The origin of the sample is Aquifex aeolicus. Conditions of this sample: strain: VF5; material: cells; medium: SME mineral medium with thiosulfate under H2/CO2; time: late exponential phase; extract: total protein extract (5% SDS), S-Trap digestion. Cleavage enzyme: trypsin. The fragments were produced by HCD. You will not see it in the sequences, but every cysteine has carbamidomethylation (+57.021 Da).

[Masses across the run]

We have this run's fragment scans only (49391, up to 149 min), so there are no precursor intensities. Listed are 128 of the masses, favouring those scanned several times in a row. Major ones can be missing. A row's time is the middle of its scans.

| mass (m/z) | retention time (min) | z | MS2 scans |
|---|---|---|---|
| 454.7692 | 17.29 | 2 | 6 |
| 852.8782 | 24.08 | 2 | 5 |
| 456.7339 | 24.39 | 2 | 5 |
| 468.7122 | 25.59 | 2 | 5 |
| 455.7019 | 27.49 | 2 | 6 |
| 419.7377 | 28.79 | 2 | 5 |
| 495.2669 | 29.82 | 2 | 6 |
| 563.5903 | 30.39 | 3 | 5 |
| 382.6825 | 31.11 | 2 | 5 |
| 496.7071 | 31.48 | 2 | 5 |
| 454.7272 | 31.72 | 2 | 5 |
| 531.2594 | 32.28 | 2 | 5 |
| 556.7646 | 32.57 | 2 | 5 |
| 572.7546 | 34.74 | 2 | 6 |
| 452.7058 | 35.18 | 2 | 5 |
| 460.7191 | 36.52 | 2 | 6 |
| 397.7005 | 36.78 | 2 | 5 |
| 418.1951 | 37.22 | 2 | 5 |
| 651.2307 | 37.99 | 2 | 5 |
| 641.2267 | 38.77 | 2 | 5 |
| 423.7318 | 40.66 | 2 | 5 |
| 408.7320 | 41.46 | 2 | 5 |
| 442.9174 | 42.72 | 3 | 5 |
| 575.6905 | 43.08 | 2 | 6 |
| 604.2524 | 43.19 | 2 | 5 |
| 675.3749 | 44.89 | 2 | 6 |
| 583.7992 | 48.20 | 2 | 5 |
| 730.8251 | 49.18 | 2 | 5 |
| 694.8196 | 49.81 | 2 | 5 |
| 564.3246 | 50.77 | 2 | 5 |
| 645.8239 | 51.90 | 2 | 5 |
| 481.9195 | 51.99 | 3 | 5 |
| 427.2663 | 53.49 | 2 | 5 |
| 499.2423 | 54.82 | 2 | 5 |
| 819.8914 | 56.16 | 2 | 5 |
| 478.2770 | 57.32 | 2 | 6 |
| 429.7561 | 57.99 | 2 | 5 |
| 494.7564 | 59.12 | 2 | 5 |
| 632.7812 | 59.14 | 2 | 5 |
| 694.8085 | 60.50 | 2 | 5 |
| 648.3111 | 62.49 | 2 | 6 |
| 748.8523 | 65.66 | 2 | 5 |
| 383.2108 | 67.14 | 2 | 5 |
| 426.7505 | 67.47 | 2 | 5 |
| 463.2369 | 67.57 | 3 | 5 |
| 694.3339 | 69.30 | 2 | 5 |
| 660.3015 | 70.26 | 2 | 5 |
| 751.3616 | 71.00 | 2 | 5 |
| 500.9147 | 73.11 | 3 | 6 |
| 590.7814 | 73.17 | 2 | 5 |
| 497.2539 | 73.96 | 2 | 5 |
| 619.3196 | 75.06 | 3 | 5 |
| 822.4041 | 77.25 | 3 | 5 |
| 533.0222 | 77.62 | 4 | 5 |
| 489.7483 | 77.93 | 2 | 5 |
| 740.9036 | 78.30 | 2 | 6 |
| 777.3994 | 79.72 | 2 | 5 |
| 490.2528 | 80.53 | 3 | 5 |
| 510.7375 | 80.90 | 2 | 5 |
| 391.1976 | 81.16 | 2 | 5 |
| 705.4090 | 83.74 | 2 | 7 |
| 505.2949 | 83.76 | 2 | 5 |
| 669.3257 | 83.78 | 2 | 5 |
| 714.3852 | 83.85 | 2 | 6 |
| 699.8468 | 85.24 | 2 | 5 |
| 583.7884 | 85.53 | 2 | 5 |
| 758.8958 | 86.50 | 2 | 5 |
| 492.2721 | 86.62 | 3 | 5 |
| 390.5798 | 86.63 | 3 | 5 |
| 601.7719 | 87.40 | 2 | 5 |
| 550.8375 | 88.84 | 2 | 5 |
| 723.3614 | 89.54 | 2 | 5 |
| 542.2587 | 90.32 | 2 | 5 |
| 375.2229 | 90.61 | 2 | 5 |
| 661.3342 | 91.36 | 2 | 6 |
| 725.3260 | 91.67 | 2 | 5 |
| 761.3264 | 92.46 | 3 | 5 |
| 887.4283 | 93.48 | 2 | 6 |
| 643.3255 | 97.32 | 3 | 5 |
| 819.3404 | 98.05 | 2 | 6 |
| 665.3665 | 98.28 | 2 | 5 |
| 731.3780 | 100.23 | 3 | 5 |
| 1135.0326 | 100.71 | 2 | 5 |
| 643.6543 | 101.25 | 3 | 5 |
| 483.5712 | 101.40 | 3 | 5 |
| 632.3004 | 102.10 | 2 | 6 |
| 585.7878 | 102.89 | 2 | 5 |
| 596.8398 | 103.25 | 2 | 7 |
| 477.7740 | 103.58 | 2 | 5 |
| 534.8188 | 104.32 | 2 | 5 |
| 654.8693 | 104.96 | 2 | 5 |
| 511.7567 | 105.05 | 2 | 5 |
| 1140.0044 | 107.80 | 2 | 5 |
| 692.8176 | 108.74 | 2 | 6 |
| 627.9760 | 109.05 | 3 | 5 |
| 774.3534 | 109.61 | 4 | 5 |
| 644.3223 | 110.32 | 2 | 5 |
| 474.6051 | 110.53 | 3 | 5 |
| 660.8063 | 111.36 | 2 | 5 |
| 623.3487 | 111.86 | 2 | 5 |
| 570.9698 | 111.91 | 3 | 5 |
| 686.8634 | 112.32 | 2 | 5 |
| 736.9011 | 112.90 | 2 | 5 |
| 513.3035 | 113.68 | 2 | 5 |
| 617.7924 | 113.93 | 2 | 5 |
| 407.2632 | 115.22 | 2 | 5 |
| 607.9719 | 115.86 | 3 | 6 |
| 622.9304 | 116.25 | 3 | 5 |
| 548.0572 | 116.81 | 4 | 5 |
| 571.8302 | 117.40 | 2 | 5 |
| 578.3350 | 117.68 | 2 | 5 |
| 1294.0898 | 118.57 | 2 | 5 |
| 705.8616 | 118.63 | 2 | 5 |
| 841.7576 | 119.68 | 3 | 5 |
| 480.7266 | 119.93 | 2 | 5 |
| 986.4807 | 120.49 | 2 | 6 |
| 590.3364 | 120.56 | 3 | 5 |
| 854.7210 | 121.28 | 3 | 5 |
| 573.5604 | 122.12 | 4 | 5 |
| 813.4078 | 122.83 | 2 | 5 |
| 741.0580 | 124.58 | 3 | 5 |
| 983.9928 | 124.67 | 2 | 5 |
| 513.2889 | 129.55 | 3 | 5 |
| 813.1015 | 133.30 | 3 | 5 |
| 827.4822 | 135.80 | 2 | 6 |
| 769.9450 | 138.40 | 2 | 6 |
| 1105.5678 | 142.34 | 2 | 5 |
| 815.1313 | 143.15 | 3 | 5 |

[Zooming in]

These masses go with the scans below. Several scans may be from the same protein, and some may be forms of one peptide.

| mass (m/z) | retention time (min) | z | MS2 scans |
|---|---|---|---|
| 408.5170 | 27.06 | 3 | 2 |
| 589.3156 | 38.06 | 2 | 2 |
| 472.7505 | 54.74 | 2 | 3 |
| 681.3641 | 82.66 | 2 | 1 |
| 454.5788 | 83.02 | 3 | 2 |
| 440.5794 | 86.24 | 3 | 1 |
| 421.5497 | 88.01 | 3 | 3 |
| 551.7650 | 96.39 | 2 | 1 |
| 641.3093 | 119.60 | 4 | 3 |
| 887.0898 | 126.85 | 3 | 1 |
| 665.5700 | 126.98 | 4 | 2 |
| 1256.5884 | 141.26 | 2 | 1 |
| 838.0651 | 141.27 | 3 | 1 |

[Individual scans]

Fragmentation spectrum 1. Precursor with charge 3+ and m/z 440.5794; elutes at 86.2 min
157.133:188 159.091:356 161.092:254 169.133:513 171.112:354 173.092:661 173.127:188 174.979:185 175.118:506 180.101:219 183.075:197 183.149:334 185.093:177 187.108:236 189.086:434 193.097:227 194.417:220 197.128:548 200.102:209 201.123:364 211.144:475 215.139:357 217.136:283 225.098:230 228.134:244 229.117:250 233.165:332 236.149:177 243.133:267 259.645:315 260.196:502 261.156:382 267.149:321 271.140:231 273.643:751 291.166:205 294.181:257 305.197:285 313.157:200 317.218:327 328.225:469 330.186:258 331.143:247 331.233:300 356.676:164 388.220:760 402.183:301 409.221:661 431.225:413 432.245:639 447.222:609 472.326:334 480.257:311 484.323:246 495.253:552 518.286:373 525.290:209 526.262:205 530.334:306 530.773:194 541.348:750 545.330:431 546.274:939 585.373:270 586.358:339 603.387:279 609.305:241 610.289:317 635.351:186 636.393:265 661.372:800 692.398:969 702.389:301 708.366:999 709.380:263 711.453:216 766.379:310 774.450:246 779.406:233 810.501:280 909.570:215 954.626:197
Assignments:
mz,ion
260.20,y2 +LK
331.23,y3 +A
530.33,y5 +AQ
661.37,y6 +M
774.45,y7 +I
225.10,b2 +HS
409.22,b4 +LA
546.27,b5 +H
273.64,b5^2+
330.19,b6^2+ +I
431.23,b8^2+ +MA
495.25,b9^2+ +Q
530.77,b10^2+ +A
518.29,a5
271.14,internal AQA
331.14,internal MAQ
402.18,internal MAQA
Candidate: HSLAHIMAQALK
Confidence: almost certain

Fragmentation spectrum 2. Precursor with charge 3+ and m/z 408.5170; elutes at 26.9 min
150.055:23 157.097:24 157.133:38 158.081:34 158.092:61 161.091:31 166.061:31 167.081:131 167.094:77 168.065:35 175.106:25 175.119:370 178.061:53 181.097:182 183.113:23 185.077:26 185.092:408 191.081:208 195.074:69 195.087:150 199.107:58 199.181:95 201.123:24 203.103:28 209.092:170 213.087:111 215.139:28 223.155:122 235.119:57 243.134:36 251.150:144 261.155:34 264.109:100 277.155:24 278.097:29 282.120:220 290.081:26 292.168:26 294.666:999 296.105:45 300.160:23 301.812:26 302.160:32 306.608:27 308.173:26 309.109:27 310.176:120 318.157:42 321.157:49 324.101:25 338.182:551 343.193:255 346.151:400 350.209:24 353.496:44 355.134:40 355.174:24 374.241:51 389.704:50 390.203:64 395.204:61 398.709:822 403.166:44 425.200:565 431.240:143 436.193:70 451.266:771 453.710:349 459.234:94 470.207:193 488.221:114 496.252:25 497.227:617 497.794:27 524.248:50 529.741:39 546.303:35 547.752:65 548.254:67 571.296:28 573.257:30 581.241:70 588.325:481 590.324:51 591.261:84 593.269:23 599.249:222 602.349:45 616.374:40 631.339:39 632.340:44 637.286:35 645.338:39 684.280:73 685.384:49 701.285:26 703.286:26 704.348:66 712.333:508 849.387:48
Assignments:
mz,ion
310.18,y2 +YK
470.21,y3 +C
599.25,y4 +E
712.33,y5 +L
849.39,y6 +H
425.20,y6^2+
453.71,y7^2+ +G
497.23,y8^2+ +S
547.75,y9^2+ +T
292.17,y2-H2O
581.24,y4-H2O
488.22,y8-H2O^2+
213.09,b2-H2O
203.10,a2
264.11,internal SGH-H2O
282.12,internal SGH
308.17,internal GHL
395.20,internal SGHL
403.17,internal LEC
548.25,y9^2+ isotope
Candidate: ETSGHLECYK
Confidence: almost certain

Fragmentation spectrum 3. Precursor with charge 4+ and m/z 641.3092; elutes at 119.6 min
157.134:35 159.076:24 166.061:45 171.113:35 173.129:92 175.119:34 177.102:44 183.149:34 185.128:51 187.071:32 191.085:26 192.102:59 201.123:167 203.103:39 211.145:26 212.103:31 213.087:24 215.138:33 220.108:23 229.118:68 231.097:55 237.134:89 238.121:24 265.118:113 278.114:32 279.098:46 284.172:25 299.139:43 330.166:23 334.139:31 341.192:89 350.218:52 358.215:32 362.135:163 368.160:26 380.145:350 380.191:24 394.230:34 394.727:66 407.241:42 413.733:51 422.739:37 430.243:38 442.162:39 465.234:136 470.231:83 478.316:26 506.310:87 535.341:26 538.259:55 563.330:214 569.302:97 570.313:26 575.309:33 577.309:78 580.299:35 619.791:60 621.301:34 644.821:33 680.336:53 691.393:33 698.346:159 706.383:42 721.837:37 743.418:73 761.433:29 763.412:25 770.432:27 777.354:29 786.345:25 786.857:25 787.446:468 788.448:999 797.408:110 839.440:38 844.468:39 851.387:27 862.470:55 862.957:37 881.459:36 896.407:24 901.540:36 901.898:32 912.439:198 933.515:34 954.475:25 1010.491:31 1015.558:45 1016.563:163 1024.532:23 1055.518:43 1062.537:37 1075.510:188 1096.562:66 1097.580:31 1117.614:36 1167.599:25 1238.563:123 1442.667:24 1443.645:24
Assignments:
mz,ion
284.17,y2 +HK
341.19,y3 +G
470.23,y4 +E
569.30,y5 +V
698.35,y6 +E
797.41,y7 +V
912.44,y8 +D
1075.51,y9 +Y
538.26,y9^2+
1238.56,y10 +Y
619.79,y10^2+
1442.67,y12 +GF
721.84,y12^2+
786.35,y13^2+ +E
237.13,b2 +VH
350.22,b3 +L
407.24,b4 +G
506.31,b5 +V
563.33,b6 +G
761.43,b8 +PT
862.47,b9 +T
680.34,y6-H2O
777.35,y13-H2O^2+
743.42,b8-H2O
844.47,b9-H2O
422.74,b9-H2O^2+
580.30,b12-H2O^2+
478.32,a5
334.14,internal EGF
368.16,internal GFY
442.16,internal YYD
Candidate: VHLGVGPTTEEGFYYDVEVEGHK
Confidence: almost certain

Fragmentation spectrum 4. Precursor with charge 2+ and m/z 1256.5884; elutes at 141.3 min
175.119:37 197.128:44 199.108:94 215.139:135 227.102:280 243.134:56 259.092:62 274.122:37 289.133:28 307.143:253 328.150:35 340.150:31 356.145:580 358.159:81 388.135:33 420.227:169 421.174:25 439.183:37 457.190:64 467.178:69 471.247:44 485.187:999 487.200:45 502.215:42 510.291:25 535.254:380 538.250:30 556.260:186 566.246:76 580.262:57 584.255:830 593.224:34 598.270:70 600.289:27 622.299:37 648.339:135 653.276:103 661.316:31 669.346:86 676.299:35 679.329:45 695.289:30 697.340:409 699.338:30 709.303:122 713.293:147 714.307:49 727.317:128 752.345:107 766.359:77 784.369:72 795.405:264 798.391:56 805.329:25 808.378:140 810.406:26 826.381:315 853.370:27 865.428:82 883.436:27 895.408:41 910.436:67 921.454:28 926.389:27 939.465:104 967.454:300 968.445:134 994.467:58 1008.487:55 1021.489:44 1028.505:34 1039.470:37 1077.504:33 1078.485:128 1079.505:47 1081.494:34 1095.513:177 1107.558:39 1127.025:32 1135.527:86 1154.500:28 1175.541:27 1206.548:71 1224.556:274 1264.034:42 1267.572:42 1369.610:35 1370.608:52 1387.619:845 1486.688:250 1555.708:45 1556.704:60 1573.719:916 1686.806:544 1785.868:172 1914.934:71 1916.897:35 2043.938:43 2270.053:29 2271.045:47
Assignments:
mz,ion
307.14,y2 +CK
420.23,y3 +L
535.25,y4 +D
648.34,y5 +I
795.41,y6 +F
910.44,y7 +D
967.45,y8 +G
1095.51,y9 +Q
1224.56,y10 +E
1387.62,y11 +Y
1486.69,y12 +V
1573.72,y13 +S
1686.81,y14 +I
1785.87,y15 +V
2043.94,y17 +EE
2270.05,y19 +PE
1135.53,y19^2+
243.13,b2 +EI
598.27,b5 +PEE
727.32,b6 +E
826.38,b7 +V
939.47,b8 +I
289.13,y2-H2O
1077.50,y9-H2O
1078.49,y9-NH3
1206.55,y10-H2O
1369.61,y11-H2O
1555.71,y13-H2O
1556.70,y13-NH3
1127.03,y19-NH3^2+
580.26,b5-H2O
709.30,b6-H2O
808.38,b7-H2O
921.45,b8-H2O
1008.49,b9-H2O
1107.56,b10-H2O
215.14,a2
798.39,a7
199.11,internal PE-CO
227.10,internal PE
259.09,internal EE
274.12,internal LC
340.15,internal EEV-H2O
356.15,internal PEE
358.16,internal EEV
388.14,internal EEE
421.17,internal YEQ
471.25,internal EEVI
485.19,internal PEEE
487.20,internal EEEV
584.26,internal PEEEV
697.34,internal PEEEVI
1370.61,y11-H2O isotope
2271.05,y19 isotope
Candidate: EIPEEEVISVYEQGDFIDLCK
Confidence: almost certain

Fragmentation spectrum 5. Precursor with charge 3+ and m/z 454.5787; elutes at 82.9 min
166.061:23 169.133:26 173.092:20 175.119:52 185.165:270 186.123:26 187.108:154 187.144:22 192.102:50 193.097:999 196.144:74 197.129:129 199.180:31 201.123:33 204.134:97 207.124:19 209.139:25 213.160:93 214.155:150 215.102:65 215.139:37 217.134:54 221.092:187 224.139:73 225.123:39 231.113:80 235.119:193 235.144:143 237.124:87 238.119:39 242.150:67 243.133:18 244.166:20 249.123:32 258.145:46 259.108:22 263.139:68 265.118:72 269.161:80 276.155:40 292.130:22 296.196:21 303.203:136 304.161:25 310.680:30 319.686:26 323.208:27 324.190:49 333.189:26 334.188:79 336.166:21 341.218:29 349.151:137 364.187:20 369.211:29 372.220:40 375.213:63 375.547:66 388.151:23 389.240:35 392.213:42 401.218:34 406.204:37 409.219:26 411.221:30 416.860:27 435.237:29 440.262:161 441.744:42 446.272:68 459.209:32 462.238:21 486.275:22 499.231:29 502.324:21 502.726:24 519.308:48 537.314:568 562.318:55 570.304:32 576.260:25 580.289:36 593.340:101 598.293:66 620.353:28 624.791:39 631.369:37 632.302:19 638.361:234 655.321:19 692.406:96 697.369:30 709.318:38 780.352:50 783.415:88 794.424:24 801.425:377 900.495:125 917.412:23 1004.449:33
Assignments:
mz,ion
204.13,y2 +GK
303.20,y3 +V
440.26,y4 +H
537.31,y5 +P
269.16,y5^2+
638.36,y6 +T
319.69,y6^2+
801.43,y7 +Y
401.22,y7^2+
900.50,y8 +V
221.09,b2 +GY
349.15,b3 +Q
462.24,b4 +L
186.12,y2-H2O
187.11,y2-NH3
620.35,y6-H2O
310.68,y6-H2O^2+
783.42,y7-H2O
392.21,y7-H2O^2+
441.74,y8-H2O^2+
562.32,y10-H2O^2+
193.10,a2
185.17,internal LV-CO
207.12,internal PH-CO
213.16,internal LV
214.16,internal QL-CO
235.12,internal PH
235.14,internal VY-CO
237.12,internal YT-CO
242.15,internal QL
263.14,internal VY
265.12,internal YT
292.13,internal YQ
334.19,internal PHV
336.17,internal TPH
341.22,internal QLV
364.19,internal VYT
435.24,internal TPHV
499.23,internal YTPH
Candidate: GYQLVYTPHVGK
Confidence: almost certain
Likely also present: DVVFIASR, 2+, precursor 453.76. Ions: y1 175.12, b2 215.10, y3 333.19, y4 446.27, y5 593.34, y6 692.41

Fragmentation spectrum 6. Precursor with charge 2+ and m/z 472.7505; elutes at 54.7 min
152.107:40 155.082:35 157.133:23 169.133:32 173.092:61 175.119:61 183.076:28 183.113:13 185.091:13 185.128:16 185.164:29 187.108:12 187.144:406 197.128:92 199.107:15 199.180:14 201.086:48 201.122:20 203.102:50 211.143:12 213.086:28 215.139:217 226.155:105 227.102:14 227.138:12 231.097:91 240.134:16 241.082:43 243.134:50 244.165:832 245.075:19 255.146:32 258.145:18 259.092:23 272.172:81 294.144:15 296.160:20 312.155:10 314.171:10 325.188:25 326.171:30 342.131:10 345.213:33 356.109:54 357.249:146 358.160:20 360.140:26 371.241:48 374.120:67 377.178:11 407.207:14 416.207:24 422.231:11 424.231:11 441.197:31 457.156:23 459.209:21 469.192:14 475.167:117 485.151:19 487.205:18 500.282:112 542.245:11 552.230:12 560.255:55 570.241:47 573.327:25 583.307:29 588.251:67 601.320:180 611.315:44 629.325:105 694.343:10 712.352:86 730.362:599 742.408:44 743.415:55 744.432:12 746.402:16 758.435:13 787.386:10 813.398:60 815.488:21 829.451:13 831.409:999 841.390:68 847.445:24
Assignments:
mz,ion
244.17,y2 +PK
357.25,y3 +L
601.32,y5 +ED
730.36,y6 +E
831.41,y7 +T
416.21,y7^2+
215.14,b2 +IT
588.25,b5 +EED
226.16,y2-H2O
227.14,y2-NH3
583.31,y5-H2O
712.35,y6-H2O
813.40,y7-H2O
407.21,y7-H2O^2+
197.13,b2-H2O
326.17,b3-H2O
570.24,b5-H2O
187.14,a2
560.26,a5
203.10,internal TE-CO
211.14,internal LP
213.09,internal TE-H2O
231.10,internal TE
241.08,internal EE-H2O
245.08,internal ED
259.09,internal EE
342.13,internal TEE-H2O
356.11,internal EED-H2O
358.16,internal EDL
360.14,internal TEE
374.12,internal EED
475.17,internal TEED
487.21,internal EEDL
Candidate: ITEEDLPK
Confidence: almost certain

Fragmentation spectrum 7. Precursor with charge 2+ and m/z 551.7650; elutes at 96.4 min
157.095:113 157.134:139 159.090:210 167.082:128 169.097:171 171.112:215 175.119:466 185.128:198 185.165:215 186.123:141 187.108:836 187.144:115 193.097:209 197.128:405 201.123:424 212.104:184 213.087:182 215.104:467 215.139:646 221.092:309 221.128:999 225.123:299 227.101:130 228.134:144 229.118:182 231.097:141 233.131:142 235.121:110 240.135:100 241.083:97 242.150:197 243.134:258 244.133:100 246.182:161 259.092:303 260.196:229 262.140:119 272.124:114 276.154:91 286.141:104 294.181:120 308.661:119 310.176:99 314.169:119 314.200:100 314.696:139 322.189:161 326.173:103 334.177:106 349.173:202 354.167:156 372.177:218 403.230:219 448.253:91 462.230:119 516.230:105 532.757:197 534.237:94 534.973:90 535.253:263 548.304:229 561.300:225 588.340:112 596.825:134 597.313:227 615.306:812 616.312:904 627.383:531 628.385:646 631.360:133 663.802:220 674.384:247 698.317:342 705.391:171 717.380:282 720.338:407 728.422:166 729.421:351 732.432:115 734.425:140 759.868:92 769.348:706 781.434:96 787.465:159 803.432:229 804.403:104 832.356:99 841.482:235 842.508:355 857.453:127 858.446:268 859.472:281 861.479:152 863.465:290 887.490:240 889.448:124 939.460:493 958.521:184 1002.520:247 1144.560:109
Assignments:
mz,ion
262.14,y2 +DK
349.17,y3 +S
535.25,y4 +W
698.32,y5 +Y
769.35,y6 +A
939.46,y8 +GI
221.09,b2 +YG
334.18,b3 +I
193.10,a2
159.09,imm. W
Candidate: YGIAYWSDK
Confidence: highly likely

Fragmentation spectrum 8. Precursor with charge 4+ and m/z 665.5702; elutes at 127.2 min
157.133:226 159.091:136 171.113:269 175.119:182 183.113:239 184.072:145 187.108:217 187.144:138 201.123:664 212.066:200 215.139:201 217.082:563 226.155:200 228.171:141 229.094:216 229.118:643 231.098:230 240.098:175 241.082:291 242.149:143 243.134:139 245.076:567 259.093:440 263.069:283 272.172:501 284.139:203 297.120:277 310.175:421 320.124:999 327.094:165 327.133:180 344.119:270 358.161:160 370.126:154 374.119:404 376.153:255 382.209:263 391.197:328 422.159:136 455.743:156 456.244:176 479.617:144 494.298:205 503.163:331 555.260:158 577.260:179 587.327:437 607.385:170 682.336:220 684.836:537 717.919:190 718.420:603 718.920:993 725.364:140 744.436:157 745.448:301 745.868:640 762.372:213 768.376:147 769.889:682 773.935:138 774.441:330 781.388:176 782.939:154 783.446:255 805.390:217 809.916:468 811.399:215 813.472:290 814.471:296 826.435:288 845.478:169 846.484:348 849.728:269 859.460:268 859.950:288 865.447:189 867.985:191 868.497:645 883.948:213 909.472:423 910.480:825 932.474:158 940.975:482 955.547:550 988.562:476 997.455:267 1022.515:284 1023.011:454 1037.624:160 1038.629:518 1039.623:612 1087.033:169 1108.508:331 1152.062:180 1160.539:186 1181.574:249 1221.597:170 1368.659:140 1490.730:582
Assignments:
mz,ion
310.18,y2 +YK
494.30,y4 +AI
607.39,y5 +I
744.44,y6 +H
988.56,y8 +PF
1490.73,y12
745.87,y12^2+
809.92,y13^2+ +K
940.98,y15^2+ +YV
1022.52,y16^2+ +Y
1087.03,y17^2+ +E
229.12,b2 +ID
358.16,b3 +E
932.47,y15-NH3^2+
201.12,a2
1023.01,y16^2+ isotope
Candidate: IDEEEYYVKPMNCPFHIAIYK
Confidence: almost certain

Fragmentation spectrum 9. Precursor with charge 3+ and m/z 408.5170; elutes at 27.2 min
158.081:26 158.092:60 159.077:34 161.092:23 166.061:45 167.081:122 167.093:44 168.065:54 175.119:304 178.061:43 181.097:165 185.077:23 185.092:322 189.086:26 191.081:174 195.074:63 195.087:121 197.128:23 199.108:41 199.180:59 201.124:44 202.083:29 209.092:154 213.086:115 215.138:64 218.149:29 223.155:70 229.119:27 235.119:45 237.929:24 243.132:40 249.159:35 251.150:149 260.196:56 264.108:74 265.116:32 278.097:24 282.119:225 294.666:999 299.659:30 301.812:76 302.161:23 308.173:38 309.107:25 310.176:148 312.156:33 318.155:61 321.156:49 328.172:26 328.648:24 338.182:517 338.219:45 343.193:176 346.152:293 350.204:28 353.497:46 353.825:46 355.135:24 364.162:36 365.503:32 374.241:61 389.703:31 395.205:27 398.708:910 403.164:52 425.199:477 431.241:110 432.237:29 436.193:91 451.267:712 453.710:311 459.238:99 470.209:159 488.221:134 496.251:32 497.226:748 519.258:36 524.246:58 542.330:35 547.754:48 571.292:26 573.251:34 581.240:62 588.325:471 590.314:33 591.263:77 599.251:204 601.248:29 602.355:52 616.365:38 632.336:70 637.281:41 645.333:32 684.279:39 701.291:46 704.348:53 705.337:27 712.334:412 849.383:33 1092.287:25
The same precursor as scan 2 and at about the same time. Shared peaks include that scan's y3, y4, y5, y6, y6^2+, y7^2+, y8^2+ and y9^2+.
Assignments:
mz,ion
310.18,y2 +YK
470.21,y3 +C
599.25,y4 +E
712.33,y5 +L
849.38,y6 +H
425.20,y6^2+
453.71,y7^2+ +G
497.23,y8^2+ +S
547.75,y9^2+ +T
365.50,y9^3+
581.24,y4-H2O
488.22,y8-H2O^2+
213.09,b2-H2O
264.11,internal SGH-H2O
282.12,internal SGH
308.17,internal GHL
395.21,internal SGHL
403.16,internal LEC
Candidate: ETSGHLECYK
Confidence: almost certain

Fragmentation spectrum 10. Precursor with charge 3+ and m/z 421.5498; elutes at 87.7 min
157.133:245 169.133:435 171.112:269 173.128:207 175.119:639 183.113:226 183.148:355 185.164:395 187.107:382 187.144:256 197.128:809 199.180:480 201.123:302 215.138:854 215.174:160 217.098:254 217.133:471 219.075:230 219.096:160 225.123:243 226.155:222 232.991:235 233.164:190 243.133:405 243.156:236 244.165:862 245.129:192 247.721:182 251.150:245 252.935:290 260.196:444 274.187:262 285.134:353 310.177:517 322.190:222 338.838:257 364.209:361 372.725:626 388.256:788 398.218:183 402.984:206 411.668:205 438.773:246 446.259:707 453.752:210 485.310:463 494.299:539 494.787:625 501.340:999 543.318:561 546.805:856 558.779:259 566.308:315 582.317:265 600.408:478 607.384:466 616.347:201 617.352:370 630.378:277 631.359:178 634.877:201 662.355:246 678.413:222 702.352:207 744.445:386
Compared with scan 8, this peptide measures about 1396.62 Da lighter. The peaks in common include scan 8's y2, y4, y5 and y6.
Assignments:
mz,ion
310.18,y2 +YK
494.30,y4 +AI
607.38,y5 +I
744.45,y6 +H
372.73,y6^2+
446.26,y7^2+ +F
494.79,y8^2+ +P
364.21,y6-NH3^2+
Candidate: NCPFHIAIYK
Confidence: almost certain

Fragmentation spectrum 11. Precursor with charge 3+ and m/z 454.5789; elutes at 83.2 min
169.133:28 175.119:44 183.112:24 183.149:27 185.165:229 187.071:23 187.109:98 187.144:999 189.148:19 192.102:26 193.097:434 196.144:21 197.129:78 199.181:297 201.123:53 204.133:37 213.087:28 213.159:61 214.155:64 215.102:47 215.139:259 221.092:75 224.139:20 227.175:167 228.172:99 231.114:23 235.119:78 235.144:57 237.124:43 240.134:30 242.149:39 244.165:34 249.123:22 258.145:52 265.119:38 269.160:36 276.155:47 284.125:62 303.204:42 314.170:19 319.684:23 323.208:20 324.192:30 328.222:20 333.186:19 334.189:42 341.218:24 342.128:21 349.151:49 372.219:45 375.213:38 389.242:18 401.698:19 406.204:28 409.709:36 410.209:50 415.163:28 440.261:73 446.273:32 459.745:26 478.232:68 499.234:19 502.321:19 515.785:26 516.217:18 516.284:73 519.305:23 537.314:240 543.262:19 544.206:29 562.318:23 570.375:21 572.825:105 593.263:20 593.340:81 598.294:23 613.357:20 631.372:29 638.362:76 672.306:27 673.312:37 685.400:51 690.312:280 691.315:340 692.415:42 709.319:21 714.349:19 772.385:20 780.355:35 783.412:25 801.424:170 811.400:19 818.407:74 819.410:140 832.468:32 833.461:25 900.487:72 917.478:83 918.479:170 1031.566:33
The same precursor as scan 5 and at about the same time. The peaks in common include that scan's y3, y4, y5, y5^2+, y6, y6^2+, y7 and y8.
Assignments:
mz,ion
204.13,y2 +GK
303.20,y3 +V
440.26,y4 +H
537.31,y5 +P
269.16,y5^2+
638.36,y6 +T
319.68,y6^2+
801.42,y7 +Y
900.49,y8 +V
221.09,b2 +GY
349.15,b3 +Q
187.11,y2-NH3
783.41,y7-H2O
562.32,y10-H2O^2+
193.10,a2
334.19,internal PHV
341.22,internal QLV
Candidate: GYQLVYTPHVGK
Confidence: almost certain
Likely also present: TLIIVKPDAMEK, 3+, precursor 453.26. Ions: b2 215.14, y2 276.16, b3 328.22, y4 478.23, y5 593.26, y6 690.31, y7 818.41, y8 917.48

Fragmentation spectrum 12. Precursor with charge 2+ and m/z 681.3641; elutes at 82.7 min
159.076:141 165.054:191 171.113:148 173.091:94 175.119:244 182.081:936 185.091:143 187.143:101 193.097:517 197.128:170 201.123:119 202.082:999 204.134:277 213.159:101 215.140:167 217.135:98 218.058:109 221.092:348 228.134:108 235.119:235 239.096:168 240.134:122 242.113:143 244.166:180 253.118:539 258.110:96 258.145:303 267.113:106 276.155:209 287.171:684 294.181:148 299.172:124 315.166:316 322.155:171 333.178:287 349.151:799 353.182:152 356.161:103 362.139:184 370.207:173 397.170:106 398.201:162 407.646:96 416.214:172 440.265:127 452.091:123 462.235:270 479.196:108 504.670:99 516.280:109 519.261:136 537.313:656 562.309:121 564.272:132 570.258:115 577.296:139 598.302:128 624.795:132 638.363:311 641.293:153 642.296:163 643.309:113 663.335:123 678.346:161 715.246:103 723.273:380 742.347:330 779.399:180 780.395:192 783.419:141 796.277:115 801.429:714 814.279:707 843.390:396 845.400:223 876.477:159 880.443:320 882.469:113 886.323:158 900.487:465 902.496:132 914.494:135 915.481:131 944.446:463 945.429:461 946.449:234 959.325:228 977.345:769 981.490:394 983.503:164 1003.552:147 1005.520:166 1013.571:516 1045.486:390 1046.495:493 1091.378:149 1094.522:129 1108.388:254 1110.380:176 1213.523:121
The same neutral mass as scan 5, in a different charge state and at about the same time. Shared peaks include scan 5's b3, b4, y2, y4, y5, y6, y7 and y8.
Assignments:
mz,ion
204.13,y2 +GK
440.27,y4 +HV
537.31,y5 +P
638.36,y6 +T
801.43,y7 +Y
900.49,y8 +V
1013.57,y9 +L
221.09,b2 +GY
349.15,b3 +Q
462.24,b4 +L
783.42,y7-H2O
562.31,y10-H2O^2+
193.10,a2
Candidate: GYQLVYTPHVGK
Confidence: almost certain
Likely also present: SGGLTTTTAEM(+15.99)FK, 2+, precursor 680.33. Ions: b3 202.08, y2 294.18, b4 315.17, b5 416.21, y4 570.26, y5 641.29, y6 742.35, y7 843.39, y8 944.45, y9 1045.49

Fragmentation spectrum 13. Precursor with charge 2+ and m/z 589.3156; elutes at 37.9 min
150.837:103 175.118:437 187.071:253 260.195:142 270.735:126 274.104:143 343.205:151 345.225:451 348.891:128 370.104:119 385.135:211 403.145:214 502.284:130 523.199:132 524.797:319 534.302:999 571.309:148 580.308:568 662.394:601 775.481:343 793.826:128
Assignments:
mz,ion
175.12,y1 +R
534.30,y4 +PVY
662.39,y5 +K
775.48,y6 +I
524.80,y9^2+ +SGE
274.10,b3 +ESG
403.15,b4 +E
385.14,b4-H2O
580.31,prec-H2O^2+
187.07,internal GE
Candidate: ESGEIKPVYR
Confidence: almost certain

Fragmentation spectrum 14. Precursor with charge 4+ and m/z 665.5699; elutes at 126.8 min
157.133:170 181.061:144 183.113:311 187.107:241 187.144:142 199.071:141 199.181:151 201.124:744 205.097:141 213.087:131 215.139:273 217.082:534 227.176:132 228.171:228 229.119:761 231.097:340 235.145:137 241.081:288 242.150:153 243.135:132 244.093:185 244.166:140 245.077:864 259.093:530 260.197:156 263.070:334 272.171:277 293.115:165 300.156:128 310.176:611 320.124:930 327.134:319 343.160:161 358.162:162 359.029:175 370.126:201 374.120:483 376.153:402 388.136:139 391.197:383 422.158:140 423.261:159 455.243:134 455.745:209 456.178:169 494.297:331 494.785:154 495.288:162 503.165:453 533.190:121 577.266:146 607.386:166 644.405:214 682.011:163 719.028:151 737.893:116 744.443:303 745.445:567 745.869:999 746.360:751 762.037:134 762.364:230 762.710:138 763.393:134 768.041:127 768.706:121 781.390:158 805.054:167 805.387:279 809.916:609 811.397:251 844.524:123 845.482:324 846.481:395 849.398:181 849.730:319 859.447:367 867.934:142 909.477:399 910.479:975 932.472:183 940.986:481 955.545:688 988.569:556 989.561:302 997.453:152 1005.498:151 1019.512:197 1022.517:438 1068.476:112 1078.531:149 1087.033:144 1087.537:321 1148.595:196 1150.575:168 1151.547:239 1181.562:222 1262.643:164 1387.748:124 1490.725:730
The same precursor as scan 8 and at about the same time. Shared peaks include that scan's y6, y8, y12, y12^2+, y13^2+, y15^2+, y16^2+ and y17^2+.
Assignments:
mz,ion
310.18,y2 +YK
423.26,y3 +I
494.30,y4 +A
607.39,y5 +I
744.44,y6 +H
988.57,y8 +PF
494.79,y8^2+
1148.60,y9 +C
1262.64,y10 +N
1490.73,y12 +PM
745.87,y12^2+
809.92,y13^2+ +K
859.45,y14^2+ +V
940.99,y15^2+ +Y
1022.52,y16^2+ +Y
682.01,y16^3+
1087.03,y17^2+ +E
1151.55,y18^2+ +E
768.04,y18^3+
849.40,y20^3+ +DE
229.12,b2 +ID
358.16,b3 +E
932.47,y15-NH3^2+
1078.53,y17-NH3^2+
201.12,a2
370.13,internal EEE-H2O
374.12,internal DEE
388.14,internal EEE
422.16,internal EEY
456.18,internal EYY
503.17,internal DEEE
495.29,y8^2+ isotope
849.73,y20^3+ isotope
1087.54,y17^2+ isotope
Candidate: IDEEEYYVKPMNCPFHIAIYK
Confidence: almost certain

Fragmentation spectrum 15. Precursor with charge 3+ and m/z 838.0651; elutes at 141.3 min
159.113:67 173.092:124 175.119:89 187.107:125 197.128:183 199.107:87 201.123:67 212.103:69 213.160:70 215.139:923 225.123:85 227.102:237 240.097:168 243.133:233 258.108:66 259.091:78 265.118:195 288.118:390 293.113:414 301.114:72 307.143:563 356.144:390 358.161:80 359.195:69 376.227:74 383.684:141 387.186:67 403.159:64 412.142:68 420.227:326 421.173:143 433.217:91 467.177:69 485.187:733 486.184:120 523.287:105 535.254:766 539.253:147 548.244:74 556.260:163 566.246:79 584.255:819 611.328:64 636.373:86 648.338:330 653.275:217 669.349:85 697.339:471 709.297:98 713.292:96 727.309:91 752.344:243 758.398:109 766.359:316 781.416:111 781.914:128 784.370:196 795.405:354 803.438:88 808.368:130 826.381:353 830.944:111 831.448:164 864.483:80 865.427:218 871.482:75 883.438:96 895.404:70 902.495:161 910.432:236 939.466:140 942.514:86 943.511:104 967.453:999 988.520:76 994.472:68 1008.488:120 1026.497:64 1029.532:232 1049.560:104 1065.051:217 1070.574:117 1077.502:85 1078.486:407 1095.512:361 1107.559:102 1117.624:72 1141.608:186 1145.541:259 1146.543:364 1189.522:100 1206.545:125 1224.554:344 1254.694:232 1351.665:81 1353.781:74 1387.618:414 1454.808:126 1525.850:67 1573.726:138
The same neutral mass as scan 4, in a different charge state and at about the same time. Shared peaks include that scan's y5, y6, y7, y8, y9, y10, y11 and y13.
Assignments:
mz,ion
307.14,y2 +CK
420.23,y3 +L
535.25,y4 +D
648.34,y5 +I
795.41,y6 +F
910.43,y7 +D
967.45,y8 +G
1095.51,y9 +Q
1224.55,y10 +E
1387.62,y11 +Y
1573.73,y13 +SV
243.13,b2 +EI
727.31,b6
826.38,b7 +V
939.47,b8 +I
1026.50,b9 +S
1077.50,y9-H2O
1078.49,y9-NH3
539.25,y9-H2O^2+
1206.55,y10-H2O
225.12,b2-H2O
709.30,b6-H2O
808.37,b7-H2O
1008.49,b9-H2O
1107.56,b10-H2O
215.14,a2
159.11,internal SV-CO
187.11,internal SV
199.11,internal PE-CO
201.12,internal IS
213.16,internal VI
227.10,internal PE
240.10,internal EQ-H2O
258.11,internal EQ
259.09,internal EE
265.12,internal YE-CO
293.11,internal YE
301.11,internal QGD
356.14,internal PEE
358.16,internal EEV
403.16,internal YEQ-H2O
421.17,internal YEQ
485.19,internal PEEE
584.26,internal PEEEV
697.34,internal PEEEVI
Candidate: EIPEEEVISVYEQGDFIDLCK
Confidence: almost certain

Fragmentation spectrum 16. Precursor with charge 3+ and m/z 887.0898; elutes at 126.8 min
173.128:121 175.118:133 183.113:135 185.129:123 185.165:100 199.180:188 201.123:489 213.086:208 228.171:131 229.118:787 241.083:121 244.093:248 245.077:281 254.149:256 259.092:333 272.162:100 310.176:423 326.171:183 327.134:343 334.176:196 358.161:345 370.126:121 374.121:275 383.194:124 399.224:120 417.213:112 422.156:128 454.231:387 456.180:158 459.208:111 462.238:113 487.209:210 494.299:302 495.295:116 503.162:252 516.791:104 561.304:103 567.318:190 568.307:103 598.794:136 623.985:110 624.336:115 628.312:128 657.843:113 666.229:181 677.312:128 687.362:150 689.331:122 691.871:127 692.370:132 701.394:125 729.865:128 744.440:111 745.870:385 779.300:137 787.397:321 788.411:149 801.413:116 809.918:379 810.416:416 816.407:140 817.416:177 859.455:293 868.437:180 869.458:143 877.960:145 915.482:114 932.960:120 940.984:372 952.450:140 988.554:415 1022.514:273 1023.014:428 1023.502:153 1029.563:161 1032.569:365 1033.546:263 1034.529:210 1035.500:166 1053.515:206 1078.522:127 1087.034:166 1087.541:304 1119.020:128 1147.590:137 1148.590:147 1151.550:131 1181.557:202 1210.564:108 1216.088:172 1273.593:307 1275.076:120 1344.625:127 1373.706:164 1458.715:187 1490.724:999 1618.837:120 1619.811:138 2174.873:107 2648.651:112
Same neutral mass as scan 14, at another charge and at about the same time. The peaks in common include scan 14's y12, y12^2+, y13^2+, y14^2+, y15^2+, y16^2+, y17^2+ and y18^2+.
Assignments:
mz,ion
310.18,y2 +YK
494.30,y4 +AI
744.44,y6 +HI
988.55,y8 +PF
1148.59,y9 +C
1490.72,y12 +PMN
745.87,y12^2+
1618.84,y13 +K
809.92,y13^2+
859.46,y14^2+ +V
940.98,y15^2+ +Y
1022.51,y16^2+ +Y
1087.03,y17^2+ +E
1151.55,y18^2+ +E
1216.09,y19^2+ +E
1273.59,y20^2+ +D
229.12,b2 +ID
358.16,b3 +E
487.21,b4 +E
779.30,b6 +EY
1119.02,b18^2+
801.41,y13-NH3^2+
1078.52,y17-NH3^2+
201.12,a2
459.21,a4
374.12,internal DEE
422.16,internal EEY
456.18,internal EYY
503.16,internal DEEE
810.42,y13^2+ isotope
1023.01,y16^2+ isotope
1087.54,y17^2+ isotope
Candidate: IDEEEYYVKPMNCPFHIAIYK
Confidence: almost certain

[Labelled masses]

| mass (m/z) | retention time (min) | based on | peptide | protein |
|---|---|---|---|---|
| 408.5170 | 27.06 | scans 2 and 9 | ETSGHLECYK | thrS |
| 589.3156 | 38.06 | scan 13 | ESGEIKPVYR | thrS |
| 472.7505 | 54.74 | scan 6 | ITEEDLPK | thrS |
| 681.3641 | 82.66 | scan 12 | GYQLVYTPHVGK | thrS |
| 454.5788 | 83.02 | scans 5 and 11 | GYQLVYTPHVGK | thrS |
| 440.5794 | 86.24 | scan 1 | HSLAHIMAQALK | thrS |
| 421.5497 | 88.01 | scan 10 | NCPFHIAIYK | thrS |
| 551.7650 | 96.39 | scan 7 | YGIAYWSDK | thrS |
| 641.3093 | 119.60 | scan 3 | VHLGVGPTTEEGFYYDVEVEGHK | thrS |
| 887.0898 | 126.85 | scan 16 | IDEEEYYVKPMNCPFHIAIYK | thrS |
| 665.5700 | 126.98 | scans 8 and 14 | IDEEEYYVKPMNCPFHIAIYK | thrS |
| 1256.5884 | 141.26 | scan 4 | EIPEEEVISVYEQGDFIDLCK | thrS |
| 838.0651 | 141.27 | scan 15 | EIPEEEVISVYEQGDFIDLCK | thrS |

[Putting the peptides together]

- Scans 1, 2, 3, 4, 5, 6, 7, 8, 9, 10, 11, 12, 13, 14, 15 and 16: 10 peptides of Threonine--tRNA ligase (thrS, O67583). These scans cover residues 51-60, 71-82, 90-120, 163-183, 219-227, 290-301, 306-315 and 324-344 of its 638 residues.